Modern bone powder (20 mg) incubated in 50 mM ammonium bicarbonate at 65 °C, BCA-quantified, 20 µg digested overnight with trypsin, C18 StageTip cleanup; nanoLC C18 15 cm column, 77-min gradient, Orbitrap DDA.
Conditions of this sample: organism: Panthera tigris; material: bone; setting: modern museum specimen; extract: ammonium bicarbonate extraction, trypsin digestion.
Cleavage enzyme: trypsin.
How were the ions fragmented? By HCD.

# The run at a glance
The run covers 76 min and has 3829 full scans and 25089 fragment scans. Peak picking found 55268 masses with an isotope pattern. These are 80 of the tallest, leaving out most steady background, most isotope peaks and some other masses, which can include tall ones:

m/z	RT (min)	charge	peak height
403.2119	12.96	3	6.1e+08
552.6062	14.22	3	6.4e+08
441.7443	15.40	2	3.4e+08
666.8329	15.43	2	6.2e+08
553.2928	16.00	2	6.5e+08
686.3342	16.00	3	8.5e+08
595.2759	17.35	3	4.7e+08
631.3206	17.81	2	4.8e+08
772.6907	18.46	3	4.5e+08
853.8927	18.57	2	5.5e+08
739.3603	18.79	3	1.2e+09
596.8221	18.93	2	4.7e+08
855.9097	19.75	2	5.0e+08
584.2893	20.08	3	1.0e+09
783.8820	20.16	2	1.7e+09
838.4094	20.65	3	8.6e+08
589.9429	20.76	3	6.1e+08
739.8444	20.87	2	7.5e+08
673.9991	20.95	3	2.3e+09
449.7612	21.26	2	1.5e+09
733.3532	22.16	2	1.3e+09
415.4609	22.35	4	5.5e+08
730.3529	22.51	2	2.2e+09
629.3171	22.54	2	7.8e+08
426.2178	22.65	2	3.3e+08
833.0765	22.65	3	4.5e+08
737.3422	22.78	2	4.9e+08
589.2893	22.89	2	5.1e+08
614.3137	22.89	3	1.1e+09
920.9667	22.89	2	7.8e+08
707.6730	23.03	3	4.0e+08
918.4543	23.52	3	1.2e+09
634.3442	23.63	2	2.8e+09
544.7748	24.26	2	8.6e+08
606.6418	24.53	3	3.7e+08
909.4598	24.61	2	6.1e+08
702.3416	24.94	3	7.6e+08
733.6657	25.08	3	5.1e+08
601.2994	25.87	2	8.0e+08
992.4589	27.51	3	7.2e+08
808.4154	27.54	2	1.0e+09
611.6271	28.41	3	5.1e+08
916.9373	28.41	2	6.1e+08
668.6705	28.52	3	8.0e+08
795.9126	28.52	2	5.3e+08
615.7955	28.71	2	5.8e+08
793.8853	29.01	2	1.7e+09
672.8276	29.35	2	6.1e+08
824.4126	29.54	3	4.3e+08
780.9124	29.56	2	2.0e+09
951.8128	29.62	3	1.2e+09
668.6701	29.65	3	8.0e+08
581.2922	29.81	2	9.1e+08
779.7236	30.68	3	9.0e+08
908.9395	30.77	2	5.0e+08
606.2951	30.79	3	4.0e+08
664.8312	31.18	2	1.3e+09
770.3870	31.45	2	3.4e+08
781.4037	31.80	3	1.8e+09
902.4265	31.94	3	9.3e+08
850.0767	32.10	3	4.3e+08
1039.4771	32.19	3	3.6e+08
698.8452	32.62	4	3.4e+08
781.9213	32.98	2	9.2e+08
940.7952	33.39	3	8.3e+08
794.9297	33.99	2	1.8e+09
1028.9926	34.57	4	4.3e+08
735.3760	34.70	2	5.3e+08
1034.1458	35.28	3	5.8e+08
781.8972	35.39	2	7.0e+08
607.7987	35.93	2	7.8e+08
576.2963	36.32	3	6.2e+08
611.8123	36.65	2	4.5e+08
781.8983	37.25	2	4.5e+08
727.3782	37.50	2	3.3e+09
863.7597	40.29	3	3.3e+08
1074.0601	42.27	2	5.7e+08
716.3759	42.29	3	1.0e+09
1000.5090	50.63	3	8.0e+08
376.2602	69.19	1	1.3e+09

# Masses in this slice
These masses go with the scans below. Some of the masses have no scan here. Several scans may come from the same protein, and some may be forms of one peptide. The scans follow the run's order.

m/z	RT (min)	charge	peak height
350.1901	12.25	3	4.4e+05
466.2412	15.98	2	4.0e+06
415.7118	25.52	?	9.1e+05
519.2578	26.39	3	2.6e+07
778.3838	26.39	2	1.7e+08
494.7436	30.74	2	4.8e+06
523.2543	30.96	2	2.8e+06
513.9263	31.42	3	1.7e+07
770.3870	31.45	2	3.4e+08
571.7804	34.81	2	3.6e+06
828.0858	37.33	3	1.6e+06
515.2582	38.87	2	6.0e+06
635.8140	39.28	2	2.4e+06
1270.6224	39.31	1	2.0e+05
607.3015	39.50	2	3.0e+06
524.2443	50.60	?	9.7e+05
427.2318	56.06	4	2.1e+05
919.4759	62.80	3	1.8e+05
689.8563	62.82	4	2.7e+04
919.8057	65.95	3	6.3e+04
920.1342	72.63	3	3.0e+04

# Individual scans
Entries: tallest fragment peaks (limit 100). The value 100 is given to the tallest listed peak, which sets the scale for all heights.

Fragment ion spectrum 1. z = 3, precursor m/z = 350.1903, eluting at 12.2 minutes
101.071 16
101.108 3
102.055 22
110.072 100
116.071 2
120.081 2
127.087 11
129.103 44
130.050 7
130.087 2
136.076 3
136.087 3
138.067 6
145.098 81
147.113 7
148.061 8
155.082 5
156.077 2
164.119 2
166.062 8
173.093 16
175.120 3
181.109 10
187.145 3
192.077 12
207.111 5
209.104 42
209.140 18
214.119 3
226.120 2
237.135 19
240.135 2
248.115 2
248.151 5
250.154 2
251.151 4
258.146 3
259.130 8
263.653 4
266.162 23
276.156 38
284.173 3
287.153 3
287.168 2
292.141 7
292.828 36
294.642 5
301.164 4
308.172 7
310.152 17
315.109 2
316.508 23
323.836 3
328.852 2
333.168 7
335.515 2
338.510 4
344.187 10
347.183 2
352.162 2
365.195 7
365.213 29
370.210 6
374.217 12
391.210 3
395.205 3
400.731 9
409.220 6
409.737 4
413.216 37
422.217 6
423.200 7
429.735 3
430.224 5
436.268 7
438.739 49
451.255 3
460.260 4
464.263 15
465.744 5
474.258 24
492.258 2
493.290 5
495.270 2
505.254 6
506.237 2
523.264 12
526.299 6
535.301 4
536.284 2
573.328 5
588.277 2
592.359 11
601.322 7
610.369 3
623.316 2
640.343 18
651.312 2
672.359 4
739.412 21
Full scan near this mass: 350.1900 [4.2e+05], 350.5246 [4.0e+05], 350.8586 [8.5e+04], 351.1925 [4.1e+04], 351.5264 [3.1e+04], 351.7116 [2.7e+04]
Hits:
1. TAHVNIHKE - firm
Source protein: S100 calcium binding protein A12 (S100A12, A0A8C8XA32, Panthera leo)
Peak assignments: y1 148.06, y2 276.16, y3 413.22, y3^2 207.11, y4 526.30, y4^2 263.65, y5 640.34, y6 739.41, y6^2 370.21, y7^2 438.74, y7^3 292.83, y8^2 474.26, y8^3 316.51, b2 173.09, b3 310.15, b4 409.22, b5 523.26, b8^2 451.26, y1-18 130.05, y2-18 258.15, y2-17 259.13, y3-18 395.21, y5-17 623.32, y7-18^2 429.74, y7-17^2 430.22, y8-17^2 465.74, b2-18 155.08, b3-18 292.14, b4-18 391.21, b5-18 505.25, b5-17 506.24, a2 145.10, a5 495.27, prec-18^3 344.19, int(AH-28) 181.11, int(AH) 209.10, int(HV-28) 209.14, int(VN) 214.12, int(HV) 237.14, int(IH) 251.15, int(HK) 266.16, int(AHV) 308.17, int(NIH) 365.20, int(AHVN) 422.22, int(HVNI) 464.26, int(NIHK) 493.29, K immonium 101.11, E immonium 102.06, H immonium 110.07

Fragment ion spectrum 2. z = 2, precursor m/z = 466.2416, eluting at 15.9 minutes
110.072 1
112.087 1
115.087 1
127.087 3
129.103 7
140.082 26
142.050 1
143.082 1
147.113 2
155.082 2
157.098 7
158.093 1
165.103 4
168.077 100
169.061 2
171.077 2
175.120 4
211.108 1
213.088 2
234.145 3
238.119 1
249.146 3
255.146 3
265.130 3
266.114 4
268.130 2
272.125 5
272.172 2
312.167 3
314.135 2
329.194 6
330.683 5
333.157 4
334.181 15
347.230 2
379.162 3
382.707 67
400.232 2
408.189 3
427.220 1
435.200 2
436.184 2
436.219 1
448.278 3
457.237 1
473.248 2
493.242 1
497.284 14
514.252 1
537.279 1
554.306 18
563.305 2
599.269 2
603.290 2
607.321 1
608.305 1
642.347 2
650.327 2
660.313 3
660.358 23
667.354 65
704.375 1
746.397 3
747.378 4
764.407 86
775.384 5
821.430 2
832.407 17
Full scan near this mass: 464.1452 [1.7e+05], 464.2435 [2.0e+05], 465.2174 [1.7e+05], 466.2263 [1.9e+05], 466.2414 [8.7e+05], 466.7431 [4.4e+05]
Hits:
1. VGDPDTLSK - good
Source protein: S100 calcium binding protein A12 (S100A12, A0A8C8XA32, Panthera leo)
Peak assignments: y1 147.11, y2 234.15, y3 347.23, y4 448.28, y5 563.31, y6 660.36, y6^2 330.68, y7 775.38, y8 832.41, b2 157.10, b3 272.13, y6-18 642.35, y8-17^2 408.19, a2 129.10, prec-18^2 457.24

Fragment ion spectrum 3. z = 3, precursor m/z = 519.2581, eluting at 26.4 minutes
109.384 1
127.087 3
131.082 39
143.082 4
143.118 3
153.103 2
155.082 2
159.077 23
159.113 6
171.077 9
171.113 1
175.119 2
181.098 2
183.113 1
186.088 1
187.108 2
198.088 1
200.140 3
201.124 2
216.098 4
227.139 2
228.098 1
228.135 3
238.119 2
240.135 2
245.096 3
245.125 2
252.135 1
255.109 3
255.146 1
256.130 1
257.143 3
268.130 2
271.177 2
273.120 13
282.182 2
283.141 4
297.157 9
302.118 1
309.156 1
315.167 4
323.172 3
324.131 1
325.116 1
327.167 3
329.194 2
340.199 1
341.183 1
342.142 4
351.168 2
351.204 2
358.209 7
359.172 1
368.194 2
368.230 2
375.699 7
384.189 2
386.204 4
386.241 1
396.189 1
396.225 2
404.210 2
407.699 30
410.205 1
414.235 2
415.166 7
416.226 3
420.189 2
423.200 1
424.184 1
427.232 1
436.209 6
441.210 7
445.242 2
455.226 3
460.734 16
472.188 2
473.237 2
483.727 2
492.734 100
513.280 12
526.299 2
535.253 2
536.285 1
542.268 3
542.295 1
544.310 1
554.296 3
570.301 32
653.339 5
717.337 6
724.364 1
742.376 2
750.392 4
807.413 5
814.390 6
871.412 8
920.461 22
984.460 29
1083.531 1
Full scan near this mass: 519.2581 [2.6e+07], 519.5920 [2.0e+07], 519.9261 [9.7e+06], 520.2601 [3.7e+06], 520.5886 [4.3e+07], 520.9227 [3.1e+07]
Hits:
1. SAGGISVP[Oxidation]GPM[Oxidation]GPSGPR - good
Source protein: Collagen type I alpha 1 chain (COL1A1, A0A8C8Y4U8, Panthera leo)
Peak assignments: y1 175.12, y3 329.19, y4 416.23, y5 513.28, y5^2 257.14, y6 570.30, y7 717.34, y7^2 359.17, y8 814.39, y8^2 407.70, y9 871.41, y9^2 436.21, y10 984.46, y10^2 492.73, y11 1083.53, y11^2 542.27, b2 159.08, b3 216.10, b4 273.12, b5 386.20, b6 473.24, b9 742.38, y2-17 255.15, y7-64 653.34, y8-64 750.39, y8-64^2 375.70, y9-64 807.41, y9-64^2 404.21, y10-64 920.46, y10-64^2 460.73, y10-18^2 483.73, b3-18 198.09, b4-18 255.11, b5-18 368.19, b6-18 455.23, b7-18 554.30, b9-18 724.36, a2 131.08, a4 245.13, a5 358.21, a6 445.24, int(GP-28) 127.09, int(P[Oxidation]G-28) 143.08, int(GI-28) 143.12, int(GP) 155.08, int(SV-28) 159.11, int(P[Oxidation]G) 171.08, int(GI) 171.11, int(IS-18) 183.11, int(AGG) 186.09, int(SV) 187.11, int(IS) 201.12, int(GGI) 228.14, int(PM[Oxidation]) 245.10, int(P[Oxidation]GP) 268.13, int(GPM[Oxidation]) 302.12, int(GGIS) 315.17, int(P[Oxidation]GPM[Oxidation]) 415.17, int(P[Oxidation]GPM[Oxidation]G) 472.19

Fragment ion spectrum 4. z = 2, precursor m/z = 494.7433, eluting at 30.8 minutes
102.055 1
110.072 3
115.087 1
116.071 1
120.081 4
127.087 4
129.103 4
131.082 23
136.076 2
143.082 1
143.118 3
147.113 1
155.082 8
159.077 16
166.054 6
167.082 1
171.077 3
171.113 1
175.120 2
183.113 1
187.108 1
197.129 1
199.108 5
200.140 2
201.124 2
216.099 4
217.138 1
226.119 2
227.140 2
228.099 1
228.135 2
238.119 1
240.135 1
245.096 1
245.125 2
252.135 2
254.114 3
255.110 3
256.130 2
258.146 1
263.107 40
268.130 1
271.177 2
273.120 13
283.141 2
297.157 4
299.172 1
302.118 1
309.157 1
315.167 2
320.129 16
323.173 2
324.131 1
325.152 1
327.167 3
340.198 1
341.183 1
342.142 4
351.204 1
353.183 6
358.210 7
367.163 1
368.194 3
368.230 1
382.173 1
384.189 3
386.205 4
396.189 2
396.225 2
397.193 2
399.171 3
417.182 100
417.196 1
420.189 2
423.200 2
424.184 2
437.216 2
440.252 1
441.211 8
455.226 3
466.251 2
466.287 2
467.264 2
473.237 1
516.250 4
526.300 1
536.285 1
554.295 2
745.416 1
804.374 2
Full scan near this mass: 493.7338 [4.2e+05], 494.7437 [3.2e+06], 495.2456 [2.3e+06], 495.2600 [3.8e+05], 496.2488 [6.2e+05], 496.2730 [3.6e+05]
Relative to scan 3, this peptide measures about 567.28 Da lighter. The peaks in common include scan 3's b2, b3, b4, b5 and b6. Moved by the same mass: that scan's y10 to 417.18 (y4 here), y11 to 516.25 (y5 here).
Hits:
1. SAGGISVPGPM[Oxidation] - firm
Source protein: Collagen type I alpha 1 chain (COL1A1, A0A8C8Y4U8, Panthera leo)
Peak assignments: y1 166.05, y2 263.11, y3 320.13, y4 417.18, y5 516.25, b2 159.08, b3 216.10, b4 273.12, b5 386.21, b6 473.24, y1-64 102.06, y2-64 199.11, y2-18 245.10, y3-64 256.13, y3-18 302.12, y4-64 353.18, y4-18 399.17, b4-18 255.11, b5-18 368.19, b6-18 455.23, b7-18 554.30, a2 131.08, a4 245.13, a5 358.21, int(PG-28) 127.09, int(GI-28) 143.12, int(PG) 155.08, int(GI) 171.11, int(IS-18) 183.11, int(SV) 187.11, int(VP) 197.13, int(IS) 201.12, int(GGI) 228.14, int(GIS-18) 240.14, int(PGP) 252.14, int(GIS) 258.15, int(AGGI) 299.17, int(GGIS) 315.17, int(SVPG) 341.18, int(VPGP) 351.20

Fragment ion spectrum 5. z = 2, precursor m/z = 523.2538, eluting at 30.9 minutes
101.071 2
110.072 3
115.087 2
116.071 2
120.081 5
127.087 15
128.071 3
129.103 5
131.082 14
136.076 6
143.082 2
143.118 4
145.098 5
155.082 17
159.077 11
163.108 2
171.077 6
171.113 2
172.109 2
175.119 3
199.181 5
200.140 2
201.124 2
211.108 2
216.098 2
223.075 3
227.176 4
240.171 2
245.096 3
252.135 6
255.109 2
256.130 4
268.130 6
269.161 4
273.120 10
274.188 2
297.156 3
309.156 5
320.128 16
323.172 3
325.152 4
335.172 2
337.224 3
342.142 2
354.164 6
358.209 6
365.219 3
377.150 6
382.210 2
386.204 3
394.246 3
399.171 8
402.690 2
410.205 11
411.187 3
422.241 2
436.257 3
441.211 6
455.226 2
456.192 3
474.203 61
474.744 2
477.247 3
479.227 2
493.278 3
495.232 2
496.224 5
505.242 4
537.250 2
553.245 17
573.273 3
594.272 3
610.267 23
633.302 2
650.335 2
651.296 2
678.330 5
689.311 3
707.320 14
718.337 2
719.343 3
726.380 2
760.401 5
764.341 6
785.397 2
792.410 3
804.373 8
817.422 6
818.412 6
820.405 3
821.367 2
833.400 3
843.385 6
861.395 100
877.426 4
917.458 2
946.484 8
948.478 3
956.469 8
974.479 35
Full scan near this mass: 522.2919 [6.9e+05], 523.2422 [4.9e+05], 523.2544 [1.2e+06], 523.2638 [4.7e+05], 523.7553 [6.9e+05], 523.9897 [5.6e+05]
Against scan 4, this peptide measures about 57.02 Da heavier. Shared peaks include that scan's b2, b3, b4 and b5. Moved by the same mass: scan 4's y1 to 223.08 (y2 here), y2 to 320.13 (y3 here), y3 to 377.15 (y4 here), y4 to 474.20 (y5 here), y5 to 573.27 (y6 here).
Hits:
1. SAGGISVPGPM[Oxidation]G - good
2. SAGGISVPGP[Oxidation]MG - speculative
These differ only in where the modification sits.
Source protein: Collagen type I alpha 1 chain (COL1A1, A0A8C8Y4U8, Panthera leo)
Peak assignments (first sequence): y2 223.08, y3 320.13, y4 377.15, y5 474.20, y6 573.27, b2 159.08, b3 216.10, b4 273.12, b5 386.20, b9 726.38, y3-64 256.13, y5-64 410.21, b4-18 255.11, b6-18 455.23, a2 131.08, a5 358.21, int(PGP) 252.14, int(PGPM[Oxidation]) 399.17

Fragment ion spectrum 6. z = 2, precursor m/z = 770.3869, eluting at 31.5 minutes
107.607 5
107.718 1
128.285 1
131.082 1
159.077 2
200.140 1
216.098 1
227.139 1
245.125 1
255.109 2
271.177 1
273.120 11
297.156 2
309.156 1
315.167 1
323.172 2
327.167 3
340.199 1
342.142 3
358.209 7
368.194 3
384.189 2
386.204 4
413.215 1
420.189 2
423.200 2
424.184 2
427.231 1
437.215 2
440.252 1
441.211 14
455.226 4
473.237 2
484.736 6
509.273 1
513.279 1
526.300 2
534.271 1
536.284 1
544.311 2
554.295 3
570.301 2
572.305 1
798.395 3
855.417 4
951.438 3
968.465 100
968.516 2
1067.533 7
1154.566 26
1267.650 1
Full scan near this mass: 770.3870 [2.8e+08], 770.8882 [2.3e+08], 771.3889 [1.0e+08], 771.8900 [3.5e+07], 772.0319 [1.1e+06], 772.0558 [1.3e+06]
Against scan 3, this peptide measures about 15.99 Da lighter. Shared peaks include that scan's b2, b3, b4, b5, b6, y5 and y6. Shifted by that mass, divided by the ion's charge: that scan's y8 to 798.40, y9 to 855.42, y10 to 968.47, y10^2 to 484.74, y11 to 1067.53.
Hits:
1. SAGGISVP[Oxidation]GPMGPSGPR - good
Source protein: Collagen type I alpha 1 chain (COL1A1, A0A8C8Y4U8, Panthera leo)
Peak assignments: y5 513.28, y6 570.30, y8 798.40, y9 855.42, y10 968.47, y10^2 484.74, y11 1067.53, y11^2 534.27, y12 1154.57, y13 1267.65, b2 159.08, b3 216.10, b4 273.12, b5 386.20, b6 473.24, b7 572.31, y10-17 951.44, b4-18 255.11, b5-18 368.19, b6-18 455.23, b7-18 554.30, a2 131.08, a4 245.13, a5 358.21, a7 544.31, int(GGIS) 315.17

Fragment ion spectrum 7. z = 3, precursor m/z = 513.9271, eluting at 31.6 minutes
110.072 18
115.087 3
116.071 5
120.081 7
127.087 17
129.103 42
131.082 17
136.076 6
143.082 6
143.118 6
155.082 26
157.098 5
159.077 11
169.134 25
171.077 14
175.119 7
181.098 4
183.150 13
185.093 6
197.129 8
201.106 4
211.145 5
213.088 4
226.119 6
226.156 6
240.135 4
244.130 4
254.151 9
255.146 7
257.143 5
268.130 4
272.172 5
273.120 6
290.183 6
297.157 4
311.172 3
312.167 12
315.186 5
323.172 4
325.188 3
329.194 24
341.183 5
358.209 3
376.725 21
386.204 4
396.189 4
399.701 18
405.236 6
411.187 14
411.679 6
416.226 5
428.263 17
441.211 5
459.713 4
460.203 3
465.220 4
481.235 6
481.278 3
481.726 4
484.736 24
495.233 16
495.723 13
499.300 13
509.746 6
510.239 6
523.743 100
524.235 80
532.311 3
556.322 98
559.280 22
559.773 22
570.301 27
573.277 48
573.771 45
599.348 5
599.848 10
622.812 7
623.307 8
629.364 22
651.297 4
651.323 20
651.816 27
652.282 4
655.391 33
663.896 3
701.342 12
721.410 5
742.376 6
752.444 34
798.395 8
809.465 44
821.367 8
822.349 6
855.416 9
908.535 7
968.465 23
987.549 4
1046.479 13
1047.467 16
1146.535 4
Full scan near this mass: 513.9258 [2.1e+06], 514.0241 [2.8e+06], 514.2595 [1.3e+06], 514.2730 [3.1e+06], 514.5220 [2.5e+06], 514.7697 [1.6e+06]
Same neutral mass as scan 6, at another charge and at about the same time. Shared peaks include scan 6's b2, b4, b5, y6, y8, y9, y10 and y10^2.
Hits:
1. SAGGISVP[Oxidation]GPMGPSGPR - good
Source protein: Collagen type I alpha 1 chain (COL1A1, A0A8C8Y4U8, Panthera leo)
Peak assignments: y1 175.12, y2 272.17, y3 329.19, y4 416.23, y5^2 257.14, y6 570.30, y7 701.34, y8 798.40, y8^2 399.70, y9 855.42, y10 968.47, y10^2 484.74, b2 159.08, b4 273.12, b5 386.20, b9 742.38, y2-17 255.15, y3-17 312.17, a2 131.08, a5 358.21

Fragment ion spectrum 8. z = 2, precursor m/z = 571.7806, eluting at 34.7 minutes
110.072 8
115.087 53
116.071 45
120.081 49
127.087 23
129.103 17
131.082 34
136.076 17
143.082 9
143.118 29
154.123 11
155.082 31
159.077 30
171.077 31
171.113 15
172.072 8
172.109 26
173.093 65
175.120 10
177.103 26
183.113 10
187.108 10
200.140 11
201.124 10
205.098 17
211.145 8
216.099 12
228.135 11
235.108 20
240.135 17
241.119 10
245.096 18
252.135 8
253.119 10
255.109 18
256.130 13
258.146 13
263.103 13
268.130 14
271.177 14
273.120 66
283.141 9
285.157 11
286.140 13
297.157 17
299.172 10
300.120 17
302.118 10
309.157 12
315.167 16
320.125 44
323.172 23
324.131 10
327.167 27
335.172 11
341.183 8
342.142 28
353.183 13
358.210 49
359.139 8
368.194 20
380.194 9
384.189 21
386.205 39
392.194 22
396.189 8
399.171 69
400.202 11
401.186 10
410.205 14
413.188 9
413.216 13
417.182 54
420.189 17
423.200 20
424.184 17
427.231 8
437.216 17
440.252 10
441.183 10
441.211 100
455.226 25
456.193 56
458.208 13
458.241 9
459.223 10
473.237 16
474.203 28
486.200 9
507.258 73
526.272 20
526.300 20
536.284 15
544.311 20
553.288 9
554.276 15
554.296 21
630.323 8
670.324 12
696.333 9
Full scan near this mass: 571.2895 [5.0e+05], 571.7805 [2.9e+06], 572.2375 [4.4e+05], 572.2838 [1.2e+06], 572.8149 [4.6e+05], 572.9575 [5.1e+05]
Relative to scan 5, this peptide measures about 97.05 Da heavier. Shared peaks include scan 5's b2, b3, b4 and b5. Moved by the same mass: that scan's y2 to 320.13 (y3 here), y3 to 417.18 (y4 here), y4 to 474.20 (y5 here), y6 to 670.32 (y7 here).
Hits:
1. SAGGISVPGPM[Oxidation]GP - tentative
2. SAGGISVP[Oxidation]GPMGP - speculative
3. SAGGISVPGP[Oxidation]MGP - speculative
These differ only in where the modification sits.
Source protein: Collagen type I alpha 1 chain (COL1A1, A0A8C8Y4U8, Panthera leo)
Peak assignments (first sequence): y1 116.07, y2 173.09, y3 320.13, y4 417.18, y5 474.20, y7 670.32, b2 159.08, b3 216.10, b4 273.12, b5 386.21, b6 473.24, y2-18 155.08, y3-64 256.13, y3-18 302.12, y4-64 353.18, y4-18 399.17, y5-64 410.21, y6-64 507.26, b4-18 255.11, b5-18 368.19, b6-18 455.23, b7-18 554.30, a2 131.08, a5 358.21, int(GGI) 228.14, int(GIS-18) 240.14, int(PGP) 252.14, int(GIS) 258.15, int(AGGI) 299.17, int(GGIS) 315.17, int(SVPG) 341.18, int(GPM[Oxidation]G) 359.14, int(PGPM[Oxidation]G) 456.19

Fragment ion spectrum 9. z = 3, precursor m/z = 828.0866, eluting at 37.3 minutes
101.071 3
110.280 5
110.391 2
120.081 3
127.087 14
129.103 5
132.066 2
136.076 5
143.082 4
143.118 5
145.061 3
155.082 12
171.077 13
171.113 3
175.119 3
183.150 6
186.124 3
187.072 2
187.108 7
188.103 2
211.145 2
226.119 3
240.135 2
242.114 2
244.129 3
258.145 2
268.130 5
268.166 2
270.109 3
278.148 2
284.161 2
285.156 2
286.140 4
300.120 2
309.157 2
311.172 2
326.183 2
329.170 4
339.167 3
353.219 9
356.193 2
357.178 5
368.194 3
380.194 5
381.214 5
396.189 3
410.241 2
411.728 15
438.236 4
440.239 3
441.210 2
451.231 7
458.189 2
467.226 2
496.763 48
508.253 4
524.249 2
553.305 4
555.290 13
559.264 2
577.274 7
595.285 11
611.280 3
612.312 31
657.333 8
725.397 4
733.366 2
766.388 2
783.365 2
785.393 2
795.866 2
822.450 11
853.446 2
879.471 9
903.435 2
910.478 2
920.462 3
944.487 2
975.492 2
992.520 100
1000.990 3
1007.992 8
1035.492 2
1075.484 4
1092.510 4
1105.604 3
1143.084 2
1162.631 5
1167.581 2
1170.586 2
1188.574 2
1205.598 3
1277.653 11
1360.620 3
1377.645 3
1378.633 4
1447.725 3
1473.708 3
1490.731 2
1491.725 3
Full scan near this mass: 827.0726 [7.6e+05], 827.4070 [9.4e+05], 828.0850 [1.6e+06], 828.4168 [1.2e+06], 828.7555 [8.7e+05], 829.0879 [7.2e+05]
Hits:
1. GPP[Oxidation]GP[Oxidation]VGPSGKDGANGIP[Oxidation]GPIGPP[Oxidation]GP[Oxidation]R - speculative
2. GPP[Oxidation]GPVGP[Oxidation]SGKDGANGIP[Oxidation]GPIGPP[Oxidation]GP[Oxidation]R - speculative
These differ only in where the modification sits.
Source protein: a variant or close relative of Collagen type I alpha 1 chain (COL1A1, A0A8C8Y4U8, Panthera leo), if the peptide is right
Peak assignments (first sequence): y1 175.12, y5 555.29, y5^2 278.15, y6 612.31, y7 725.40, y8 822.45, y8^2 411.73, y9 879.47, y9^2 440.24, y10 992.52, y10^2 496.76, y11 1105.60, y11^2 553.31, y12 1162.63, b2 155.08, b3 268.13, b16 1377.65, b17 1490.73, y2-17^2 136.08, y4-17 441.21, y6-17 595.29, y10-17 975.49, b13-18^2 559.26, b14-18 1188.57, b16-17 1360.62, b17-17 1473.71, a2 127.09, a3 240.14, int(P[Oxidation]G-28) 143.08, int(GI-28) 143.12, int(SG) 145.06, int(P[Oxidation]G) 171.08, int(GI) 171.11, int(PI-28) 183.15, int(GK) 186.12, int(PI) 211.15, int(GPS) 242.11, int(KD) 244.13, int(GPI) 268.17, int(GIP[Oxidation]) 284.16, int(NGI) 285.16, int(ANGI) 356.19, int(IP[Oxidation]GP) 381.21, int(P[Oxidation]GPIG) 438.24, b17 isotope 1491.73

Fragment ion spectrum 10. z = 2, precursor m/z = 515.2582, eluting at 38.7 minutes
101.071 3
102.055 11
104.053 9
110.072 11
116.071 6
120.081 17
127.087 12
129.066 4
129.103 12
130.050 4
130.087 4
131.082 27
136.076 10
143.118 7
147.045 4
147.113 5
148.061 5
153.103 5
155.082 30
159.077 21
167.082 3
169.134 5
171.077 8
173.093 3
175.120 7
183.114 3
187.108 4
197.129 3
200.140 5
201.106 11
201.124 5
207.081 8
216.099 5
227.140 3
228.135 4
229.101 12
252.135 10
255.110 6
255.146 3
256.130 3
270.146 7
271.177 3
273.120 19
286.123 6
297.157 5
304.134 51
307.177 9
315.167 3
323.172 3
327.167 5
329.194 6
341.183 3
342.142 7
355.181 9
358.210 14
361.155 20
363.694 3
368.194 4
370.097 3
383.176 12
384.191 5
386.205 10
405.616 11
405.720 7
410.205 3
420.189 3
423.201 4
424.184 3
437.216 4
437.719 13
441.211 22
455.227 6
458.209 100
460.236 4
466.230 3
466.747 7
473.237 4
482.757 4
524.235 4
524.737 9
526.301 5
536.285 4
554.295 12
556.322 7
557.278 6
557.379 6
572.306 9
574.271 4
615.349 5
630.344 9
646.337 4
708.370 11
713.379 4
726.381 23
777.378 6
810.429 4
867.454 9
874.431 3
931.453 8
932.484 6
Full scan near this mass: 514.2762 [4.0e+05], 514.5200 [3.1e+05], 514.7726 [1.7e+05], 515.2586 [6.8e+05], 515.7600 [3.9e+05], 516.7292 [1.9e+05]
Compared with scan 5, the neutral mass is about 15.99 Da lighter. Recurring here: scan 5's b2, b3, b4, b5 and b9. Moved by the same mass: scan 5's y2 to 207.08, y3 to 304.13, y4 to 361.16, y5 to 458.21, y6 to 557.28.
Hits:
1. SAGGISVPGPMG - firm
Source protein: Collagen type I alpha 1 chain (COL1A1, A0A8C8Y4U8, Panthera leo)
Peak assignments: y2 207.08, y3 304.13, y4 361.16, y5 458.21, y6 557.28, b2 159.08, b3 216.10, b4 273.12, b5 386.21, b6 473.24, b7 572.31, b9 726.38, y3-18 286.12, b4-18 255.11, b5-18 368.19, b6-18 455.23, b7-18 554.30, b9-18 708.37, a2 131.08, a5 358.21, int(GGI) 228.14, int(PGP) 252.14, int(GGIS) 315.17, int(SVPG) 341.18, int(PGPM) 383.18, M immonium 104.05

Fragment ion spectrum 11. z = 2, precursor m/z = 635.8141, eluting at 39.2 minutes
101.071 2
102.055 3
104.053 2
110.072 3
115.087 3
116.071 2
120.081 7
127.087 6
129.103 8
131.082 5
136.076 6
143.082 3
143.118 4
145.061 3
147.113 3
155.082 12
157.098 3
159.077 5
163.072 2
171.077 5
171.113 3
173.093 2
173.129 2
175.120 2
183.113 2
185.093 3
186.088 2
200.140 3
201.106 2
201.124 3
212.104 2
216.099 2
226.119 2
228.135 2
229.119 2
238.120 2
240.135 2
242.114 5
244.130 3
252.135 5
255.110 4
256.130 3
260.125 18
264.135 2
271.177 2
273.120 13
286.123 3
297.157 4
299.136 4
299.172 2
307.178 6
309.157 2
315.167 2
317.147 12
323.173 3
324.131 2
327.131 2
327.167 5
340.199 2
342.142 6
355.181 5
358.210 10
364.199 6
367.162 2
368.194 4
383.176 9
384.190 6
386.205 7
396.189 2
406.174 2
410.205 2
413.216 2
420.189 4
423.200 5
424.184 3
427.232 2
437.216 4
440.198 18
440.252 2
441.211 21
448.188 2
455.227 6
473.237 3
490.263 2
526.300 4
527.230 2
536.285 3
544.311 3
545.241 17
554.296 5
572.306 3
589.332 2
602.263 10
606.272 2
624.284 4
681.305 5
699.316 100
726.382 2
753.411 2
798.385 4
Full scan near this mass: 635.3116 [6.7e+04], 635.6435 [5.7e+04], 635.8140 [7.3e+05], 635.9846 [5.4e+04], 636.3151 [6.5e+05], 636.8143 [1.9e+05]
Against scan 10, this peptide measures about 241.11 Da heavier. The peaks in common include scan 10's b2, b3, b4, b5, b6, b7 and b9. Shifted by that mass: scan 10's y2 to 448.19 (y5 here), y3 to 545.24 (y6 here), y4 to 602.26 (y7 here), y5 to 699.32 (y8 here), y6 to 798.39 (y9 here).
Hits:
1. SAGGISVPGPMGPSG - firm
Source protein: Collagen type I alpha 1 chain (COL1A1, A0A8C8Y4U8, Panthera leo)
Peak assignments: y2 163.07, y3 260.13, y4 317.15, y5 448.19, y6 545.24, y7 602.26, y8 699.32, y9 798.39, b2 159.08, b3 216.10, b4 273.12, b5 386.21, b6 473.24, b7 572.31, b9 726.38, y2-18 145.06, y3-18 242.11, y4-18 299.14, y6-18 527.23, y8-18 681.31, b4-18 255.11, b5-18 368.19, b6-18 455.23, b7-18 554.30, a2 131.08, a5 358.21, a7 544.31, int(PG-28) 127.09, int(GI-28) 143.12, int(PG) 155.08, int(PS-28) 157.10, int(GI) 171.11, int(IS-28) 173.13, int(IS-18) 183.11, int(PS) 185.09, int(AGG) 186.09, int(IS) 201.12, int(GGI) 228.14, int(PGP) 252.14, int(GPM) 286.12, int(AGGI) 299.17, int(GGIS) 315.17, int(PGPM) 383.18, int(PGPMG) 440.20, M immonium 104.05

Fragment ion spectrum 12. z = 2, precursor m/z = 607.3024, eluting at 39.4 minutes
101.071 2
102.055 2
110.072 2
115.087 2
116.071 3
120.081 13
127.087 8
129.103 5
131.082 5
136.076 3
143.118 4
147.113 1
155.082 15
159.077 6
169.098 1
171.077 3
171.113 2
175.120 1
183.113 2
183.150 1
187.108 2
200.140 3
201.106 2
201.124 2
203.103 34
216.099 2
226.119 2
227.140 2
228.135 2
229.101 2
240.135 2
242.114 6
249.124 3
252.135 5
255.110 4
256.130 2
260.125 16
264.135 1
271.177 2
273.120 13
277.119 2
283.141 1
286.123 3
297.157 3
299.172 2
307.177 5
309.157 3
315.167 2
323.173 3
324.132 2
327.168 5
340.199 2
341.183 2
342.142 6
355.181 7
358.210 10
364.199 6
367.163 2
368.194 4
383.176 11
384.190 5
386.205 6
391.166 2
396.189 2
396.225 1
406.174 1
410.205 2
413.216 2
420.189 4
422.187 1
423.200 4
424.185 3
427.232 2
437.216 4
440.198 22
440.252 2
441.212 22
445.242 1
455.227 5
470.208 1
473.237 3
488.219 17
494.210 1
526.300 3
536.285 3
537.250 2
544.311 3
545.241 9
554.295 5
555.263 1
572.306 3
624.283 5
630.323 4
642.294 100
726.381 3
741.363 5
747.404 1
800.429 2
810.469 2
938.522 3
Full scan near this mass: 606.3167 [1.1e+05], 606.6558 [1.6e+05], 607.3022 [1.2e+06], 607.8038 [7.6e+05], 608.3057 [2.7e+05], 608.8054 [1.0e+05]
Relative to scan 11, the neutral mass is about 57.02 Da lighter. The peaks in common include that scan's b2, b3, b4, b5, b6, b7 and b9. Moved by the same mass: scan 11's y3 to 203.10 (y2 here), y4 to 260.13 (y3 here), y5 to 391.17 (y4 here), y6 to 488.22 (y5 here), y7 to 545.24 (y6 here).
Hits:
1. SAGGISVPGPMGPS - firm
Source protein: Collagen type I alpha 1 chain (COL1A1, A0A8C8Y4U8, Panthera leo)
Peak assignments: y2 203.10, y3 260.13, y4 391.17, y5 488.22, y6 545.24, y7 642.29, y8 741.36, b2 159.08, b3 216.10, b4 273.12, b5 386.21, b6 473.24, b7 572.31, b9 726.38, y3-18 242.11, y5-18 470.21, y7-18 624.28, b4-18 255.11, b5-18 368.19, b6-18 455.23, b7-18 554.30, a2 131.08, a5 358.21, a6 445.24, a7 544.31, int(PG-28) 127.09, int(GI-28) 143.12, int(PG) 155.08, int(SV-18) 169.10, int(GI) 171.11, int(IS-18) 183.11, int(SV) 187.11, int(PM-28) 201.11, int(IS) 201.12, int(GGI) 228.14, int(PM) 229.10, int(PGP) 252.14, int(GPM) 286.12, int(AGGI) 299.17, int(GGIS) 315.17, int(SVPG) 341.18, int(PGPM) 383.18, int(PGPMG) 440.20, int(PGPMGP) 537.25

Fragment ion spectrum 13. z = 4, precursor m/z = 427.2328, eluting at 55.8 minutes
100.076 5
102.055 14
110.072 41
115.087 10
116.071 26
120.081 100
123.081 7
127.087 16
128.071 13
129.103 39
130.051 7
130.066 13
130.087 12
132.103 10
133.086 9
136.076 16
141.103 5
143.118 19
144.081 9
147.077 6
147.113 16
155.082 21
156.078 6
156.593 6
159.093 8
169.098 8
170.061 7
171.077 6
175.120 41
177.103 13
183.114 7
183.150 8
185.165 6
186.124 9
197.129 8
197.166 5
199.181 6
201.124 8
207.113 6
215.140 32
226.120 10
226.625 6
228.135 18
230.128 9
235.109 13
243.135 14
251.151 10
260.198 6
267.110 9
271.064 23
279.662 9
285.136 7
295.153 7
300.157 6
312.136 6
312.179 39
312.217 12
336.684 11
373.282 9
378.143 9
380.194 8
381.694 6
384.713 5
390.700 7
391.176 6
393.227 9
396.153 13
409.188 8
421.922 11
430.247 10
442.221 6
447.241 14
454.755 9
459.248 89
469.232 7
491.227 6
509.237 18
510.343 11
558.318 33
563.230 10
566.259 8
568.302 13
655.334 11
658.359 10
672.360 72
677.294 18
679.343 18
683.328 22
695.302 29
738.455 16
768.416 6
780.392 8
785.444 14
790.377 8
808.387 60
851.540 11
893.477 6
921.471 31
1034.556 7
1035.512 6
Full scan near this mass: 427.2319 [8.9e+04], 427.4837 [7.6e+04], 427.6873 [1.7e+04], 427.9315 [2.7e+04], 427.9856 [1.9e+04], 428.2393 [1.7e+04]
Hits:
1. LEEHLEGIINVFHR - firm
Source protein: S100 calcium binding protein A12 (S100A12, A0A8C8XA32, Panthera leo)
Peak assignments: y1 175.12, y2 312.18, y2^2 156.59, y3 459.25, y3^2 230.13, y4 558.32, y4^2 279.66, y5 672.36, y5^2 336.68, y6 785.44, y6^2 393.23, b2 243.14, b4 509.24, b7 808.39, b8 921.47, b9 1034.56, y2-17 295.15, y3-17 442.22, y5-17 655.33, y6-17 768.42, y6-17^2 384.71, b4-18 491.23, b7-18 790.38, a2 215.14, a7 780.39, a8 893.48, int(IN) 228.14, int(HL) 251.15, int(EH) 267.11, int(FH) 285.14, int(LEG) 300.16, int(EEH-18) 378.14, int(EHL) 380.19, int(EEH) 396.15, E immonium 102.06, H immonium 110.07, F immonium 120.08

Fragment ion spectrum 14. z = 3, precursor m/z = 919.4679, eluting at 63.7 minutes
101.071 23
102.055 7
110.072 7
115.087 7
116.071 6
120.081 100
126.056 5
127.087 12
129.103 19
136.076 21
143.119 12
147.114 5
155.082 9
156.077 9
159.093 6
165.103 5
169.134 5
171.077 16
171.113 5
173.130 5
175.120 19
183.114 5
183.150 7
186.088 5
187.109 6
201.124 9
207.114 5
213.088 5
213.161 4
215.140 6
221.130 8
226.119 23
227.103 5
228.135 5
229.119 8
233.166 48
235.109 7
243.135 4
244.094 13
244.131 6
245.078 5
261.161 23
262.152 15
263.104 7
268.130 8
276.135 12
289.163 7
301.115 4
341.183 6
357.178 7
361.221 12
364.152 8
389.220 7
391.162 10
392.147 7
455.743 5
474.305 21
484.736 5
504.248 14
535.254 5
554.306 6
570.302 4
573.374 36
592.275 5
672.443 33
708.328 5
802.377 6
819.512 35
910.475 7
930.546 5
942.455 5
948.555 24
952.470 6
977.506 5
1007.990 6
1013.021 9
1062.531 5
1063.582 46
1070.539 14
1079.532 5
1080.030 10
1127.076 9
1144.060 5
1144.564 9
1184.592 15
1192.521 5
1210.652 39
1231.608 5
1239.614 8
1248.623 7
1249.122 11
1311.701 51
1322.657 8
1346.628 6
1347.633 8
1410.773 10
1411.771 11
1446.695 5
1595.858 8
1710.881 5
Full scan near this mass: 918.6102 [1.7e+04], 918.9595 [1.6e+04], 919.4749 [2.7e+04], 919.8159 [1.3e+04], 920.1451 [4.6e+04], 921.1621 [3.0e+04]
Hits:
1. IFQDLDADKDGQVTFDEFVVLVSR - firm
Source protein: S100 calcium binding protein A12 (S100A12, A0A8C8XA32, Panthera leo)
Peak assignments: y1 175.12, y2 262.15, y3 361.22, y4 474.31, y5 573.37, y6 672.44, y7 819.51, y8 948.56, y9 1063.58, y10 1210.65, y11 1311.70, y12 1410.77, y14 1595.86, y15 1710.88, y17^2 977.51, y18^2 1013.02, y19^2 1070.54, y20^2 1127.08, y21^2 1184.59, y22^2 1248.62, b2 261.16, b3 389.22, b4 504.25, b12 1346.63, y8-18 930.55, b22-17^2 1239.61, a2 233.17, int(VT-28) 173.13, int(VT-18) 183.11, int(GQ) 186.09, int(VS) 187.11, int(VT) 201.12, int(VL) 213.16, int(QV) 228.14, int(DL) 229.12, int(FD-28) 235.11, int(QD) 244.09, int(DK) 244.13, int(DE) 245.08, int(FD) 263.10, int(FQ) 276.14, int(DGQ) 301.12, int(QDL) 357.18, int(TFD) 364.15, int(FQD) 391.16, int(FDE) 392.15, Q immonium 101.07, E immonium 102.06, F immonium 120.08, y22^2 isotope 1249.12, b12 isotope 1347.63, y12 isotope 1411.77

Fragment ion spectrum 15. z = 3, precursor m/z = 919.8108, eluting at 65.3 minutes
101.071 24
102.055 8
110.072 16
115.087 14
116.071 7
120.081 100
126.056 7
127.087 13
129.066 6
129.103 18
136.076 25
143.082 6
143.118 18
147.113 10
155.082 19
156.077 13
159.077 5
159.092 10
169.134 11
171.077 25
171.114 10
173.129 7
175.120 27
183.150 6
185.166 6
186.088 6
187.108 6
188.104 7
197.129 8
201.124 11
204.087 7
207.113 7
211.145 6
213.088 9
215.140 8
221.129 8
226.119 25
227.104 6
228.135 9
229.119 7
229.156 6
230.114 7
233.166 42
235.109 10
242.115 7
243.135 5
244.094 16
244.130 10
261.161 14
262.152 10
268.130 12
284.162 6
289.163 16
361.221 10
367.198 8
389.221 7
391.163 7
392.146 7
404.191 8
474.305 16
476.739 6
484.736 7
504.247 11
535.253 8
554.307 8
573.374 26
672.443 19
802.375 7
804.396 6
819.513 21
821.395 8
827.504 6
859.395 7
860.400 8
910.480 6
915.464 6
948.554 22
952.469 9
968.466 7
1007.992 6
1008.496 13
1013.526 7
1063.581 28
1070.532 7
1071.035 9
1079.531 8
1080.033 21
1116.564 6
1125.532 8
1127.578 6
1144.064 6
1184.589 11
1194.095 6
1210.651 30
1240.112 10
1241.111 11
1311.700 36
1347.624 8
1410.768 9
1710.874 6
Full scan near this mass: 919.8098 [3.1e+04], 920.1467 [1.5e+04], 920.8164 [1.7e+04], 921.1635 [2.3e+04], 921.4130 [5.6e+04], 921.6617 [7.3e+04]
Hits:
1. IFQDLDADKDGQVTFDEFVVLVSR isolated at M+1 - good
Source protein: S100 calcium binding protein A12 (S100A12, A0A8C8XA32, Panthera leo)
Peak assignments: y1 175.12, y2 262.15, y3 361.22, y4 474.31, y5 573.37, y6 672.44, y7 819.51, y8 948.55, y9 1063.58, y10 1210.65, y11 1311.70, y12 1410.77, y15 1710.87, y19^2 1070.53, y21^2 1184.59, b2 261.16, b3 389.22, b4 504.25, y22-17^2 1240.11, a2 233.17, int(FQD) 391.16, int(FDE) 392.15, Q immonium 101.07, E immonium 102.06, F immonium 120.08, y19^2 isotope 1071.04

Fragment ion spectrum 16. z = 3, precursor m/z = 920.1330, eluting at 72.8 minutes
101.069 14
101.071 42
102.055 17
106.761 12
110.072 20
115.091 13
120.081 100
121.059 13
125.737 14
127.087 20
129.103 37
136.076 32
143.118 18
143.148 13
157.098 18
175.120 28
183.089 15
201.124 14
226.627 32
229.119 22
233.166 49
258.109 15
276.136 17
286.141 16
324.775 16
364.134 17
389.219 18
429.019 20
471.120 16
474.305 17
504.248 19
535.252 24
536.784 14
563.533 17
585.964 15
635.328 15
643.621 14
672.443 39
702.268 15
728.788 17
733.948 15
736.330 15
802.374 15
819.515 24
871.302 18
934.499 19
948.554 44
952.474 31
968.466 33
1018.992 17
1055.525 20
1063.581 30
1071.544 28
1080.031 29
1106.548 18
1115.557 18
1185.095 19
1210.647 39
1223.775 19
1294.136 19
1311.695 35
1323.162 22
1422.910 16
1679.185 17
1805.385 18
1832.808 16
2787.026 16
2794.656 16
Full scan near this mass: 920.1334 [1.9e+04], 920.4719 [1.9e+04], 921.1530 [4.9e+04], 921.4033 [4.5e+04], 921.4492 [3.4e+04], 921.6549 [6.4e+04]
Hits:
1. IFQDLDADKDGQVTFDEFVVLVSR isolated at M+2 - tentative
2. IFQDLDADKDGQ[Deamidated]VTFDEFVVLVSR isolated at M+1 - tentative
Deamidation and a 13C precursor both add about 1 Da.
Source protein: S100 calcium binding protein A12 (S100A12, A0A8C8XA32, Panthera leo)
Peak assignments (first sequence): y1 175.12, y4 474.31, y6 672.44, y7 819.52, y8 948.55, y9 1063.58, y10 1210.65, y11 1311.70, b3 389.22, b4 504.25, a2 233.17, Q immonium 101.07, E immonium 102.06, F immonium 120.08

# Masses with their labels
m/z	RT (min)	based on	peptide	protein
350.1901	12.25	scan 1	TAHVNIHKE	S100A12
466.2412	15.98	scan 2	VGDPDTLSK	S100A12
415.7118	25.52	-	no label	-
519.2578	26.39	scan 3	SAGGISVP[Oxidation]GPM[Oxidation]GPSGPR	COL1A1
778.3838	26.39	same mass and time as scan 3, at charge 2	SAGGISVP[Oxidation]GPM[Oxidation]GPSGPR	COL1A1
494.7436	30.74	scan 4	SAGGISVPGPM[Oxidation]	COL1A1
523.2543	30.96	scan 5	SAGGISVPGPM[Oxidation]G (site uncertain)	COL1A1
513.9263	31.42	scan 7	SAGGISVP[Oxidation]GPMGPSGPR	COL1A1
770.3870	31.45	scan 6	SAGGISVP[Oxidation]GPMGPSGPR	COL1A1
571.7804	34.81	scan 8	SAGGISVPGPM[Oxidation]GP (site uncertain)	COL1A1
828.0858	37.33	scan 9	GPP[Oxidation]GP[Oxidation]VGPSGKDGANGIP[Oxidation]GPIGPP[Oxidation]GP[Oxidation]R (only a guess)	a variant or close relative of COL1A1, if the peptide is right
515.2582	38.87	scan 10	SAGGISVPGPMG	COL1A1
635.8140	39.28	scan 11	SAGGISVPGPMGPSG	COL1A1
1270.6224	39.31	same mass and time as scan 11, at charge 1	SAGGISVPGPMGPSG	COL1A1
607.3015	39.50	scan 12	SAGGISVPGPMGPS	COL1A1
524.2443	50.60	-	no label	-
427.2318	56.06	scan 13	LEEHLEGIINVFHR	S100A12
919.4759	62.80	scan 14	IFQDLDADKDGQVTFDEFVVLVSR	S100A12
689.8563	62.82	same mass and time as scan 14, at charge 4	IFQDLDADKDGQVTFDEFVVLVSR	S100A12
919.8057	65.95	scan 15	IFQDLDADKDGQVTFDEFVVLVSR isolated at M+1	S100A12
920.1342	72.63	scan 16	IFQDLDADKDGQVTFDEFVVLVSR isolated at M+2 (uncertain)	S100A12

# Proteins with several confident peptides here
- Scans 1, 2, 13, 14, 15 and 16: 4 peptides of S100 calcium binding protein A12 (S100A12, A0A8C8XA32, Panthera leo). These scans cover residues 4-17, 22-30, 57-80 and 84-92 of its 92 residues.
- Scans 3, 4, 5, 6, 7, 8, 10, 11 and 12: 6 peptides of Collagen type I alpha 1 chain (COL1A1, A0A8C8Y4U8, Panthera leo). These scans cover residues 168-184 of its 1461 residues. Scan 9 may belong here too.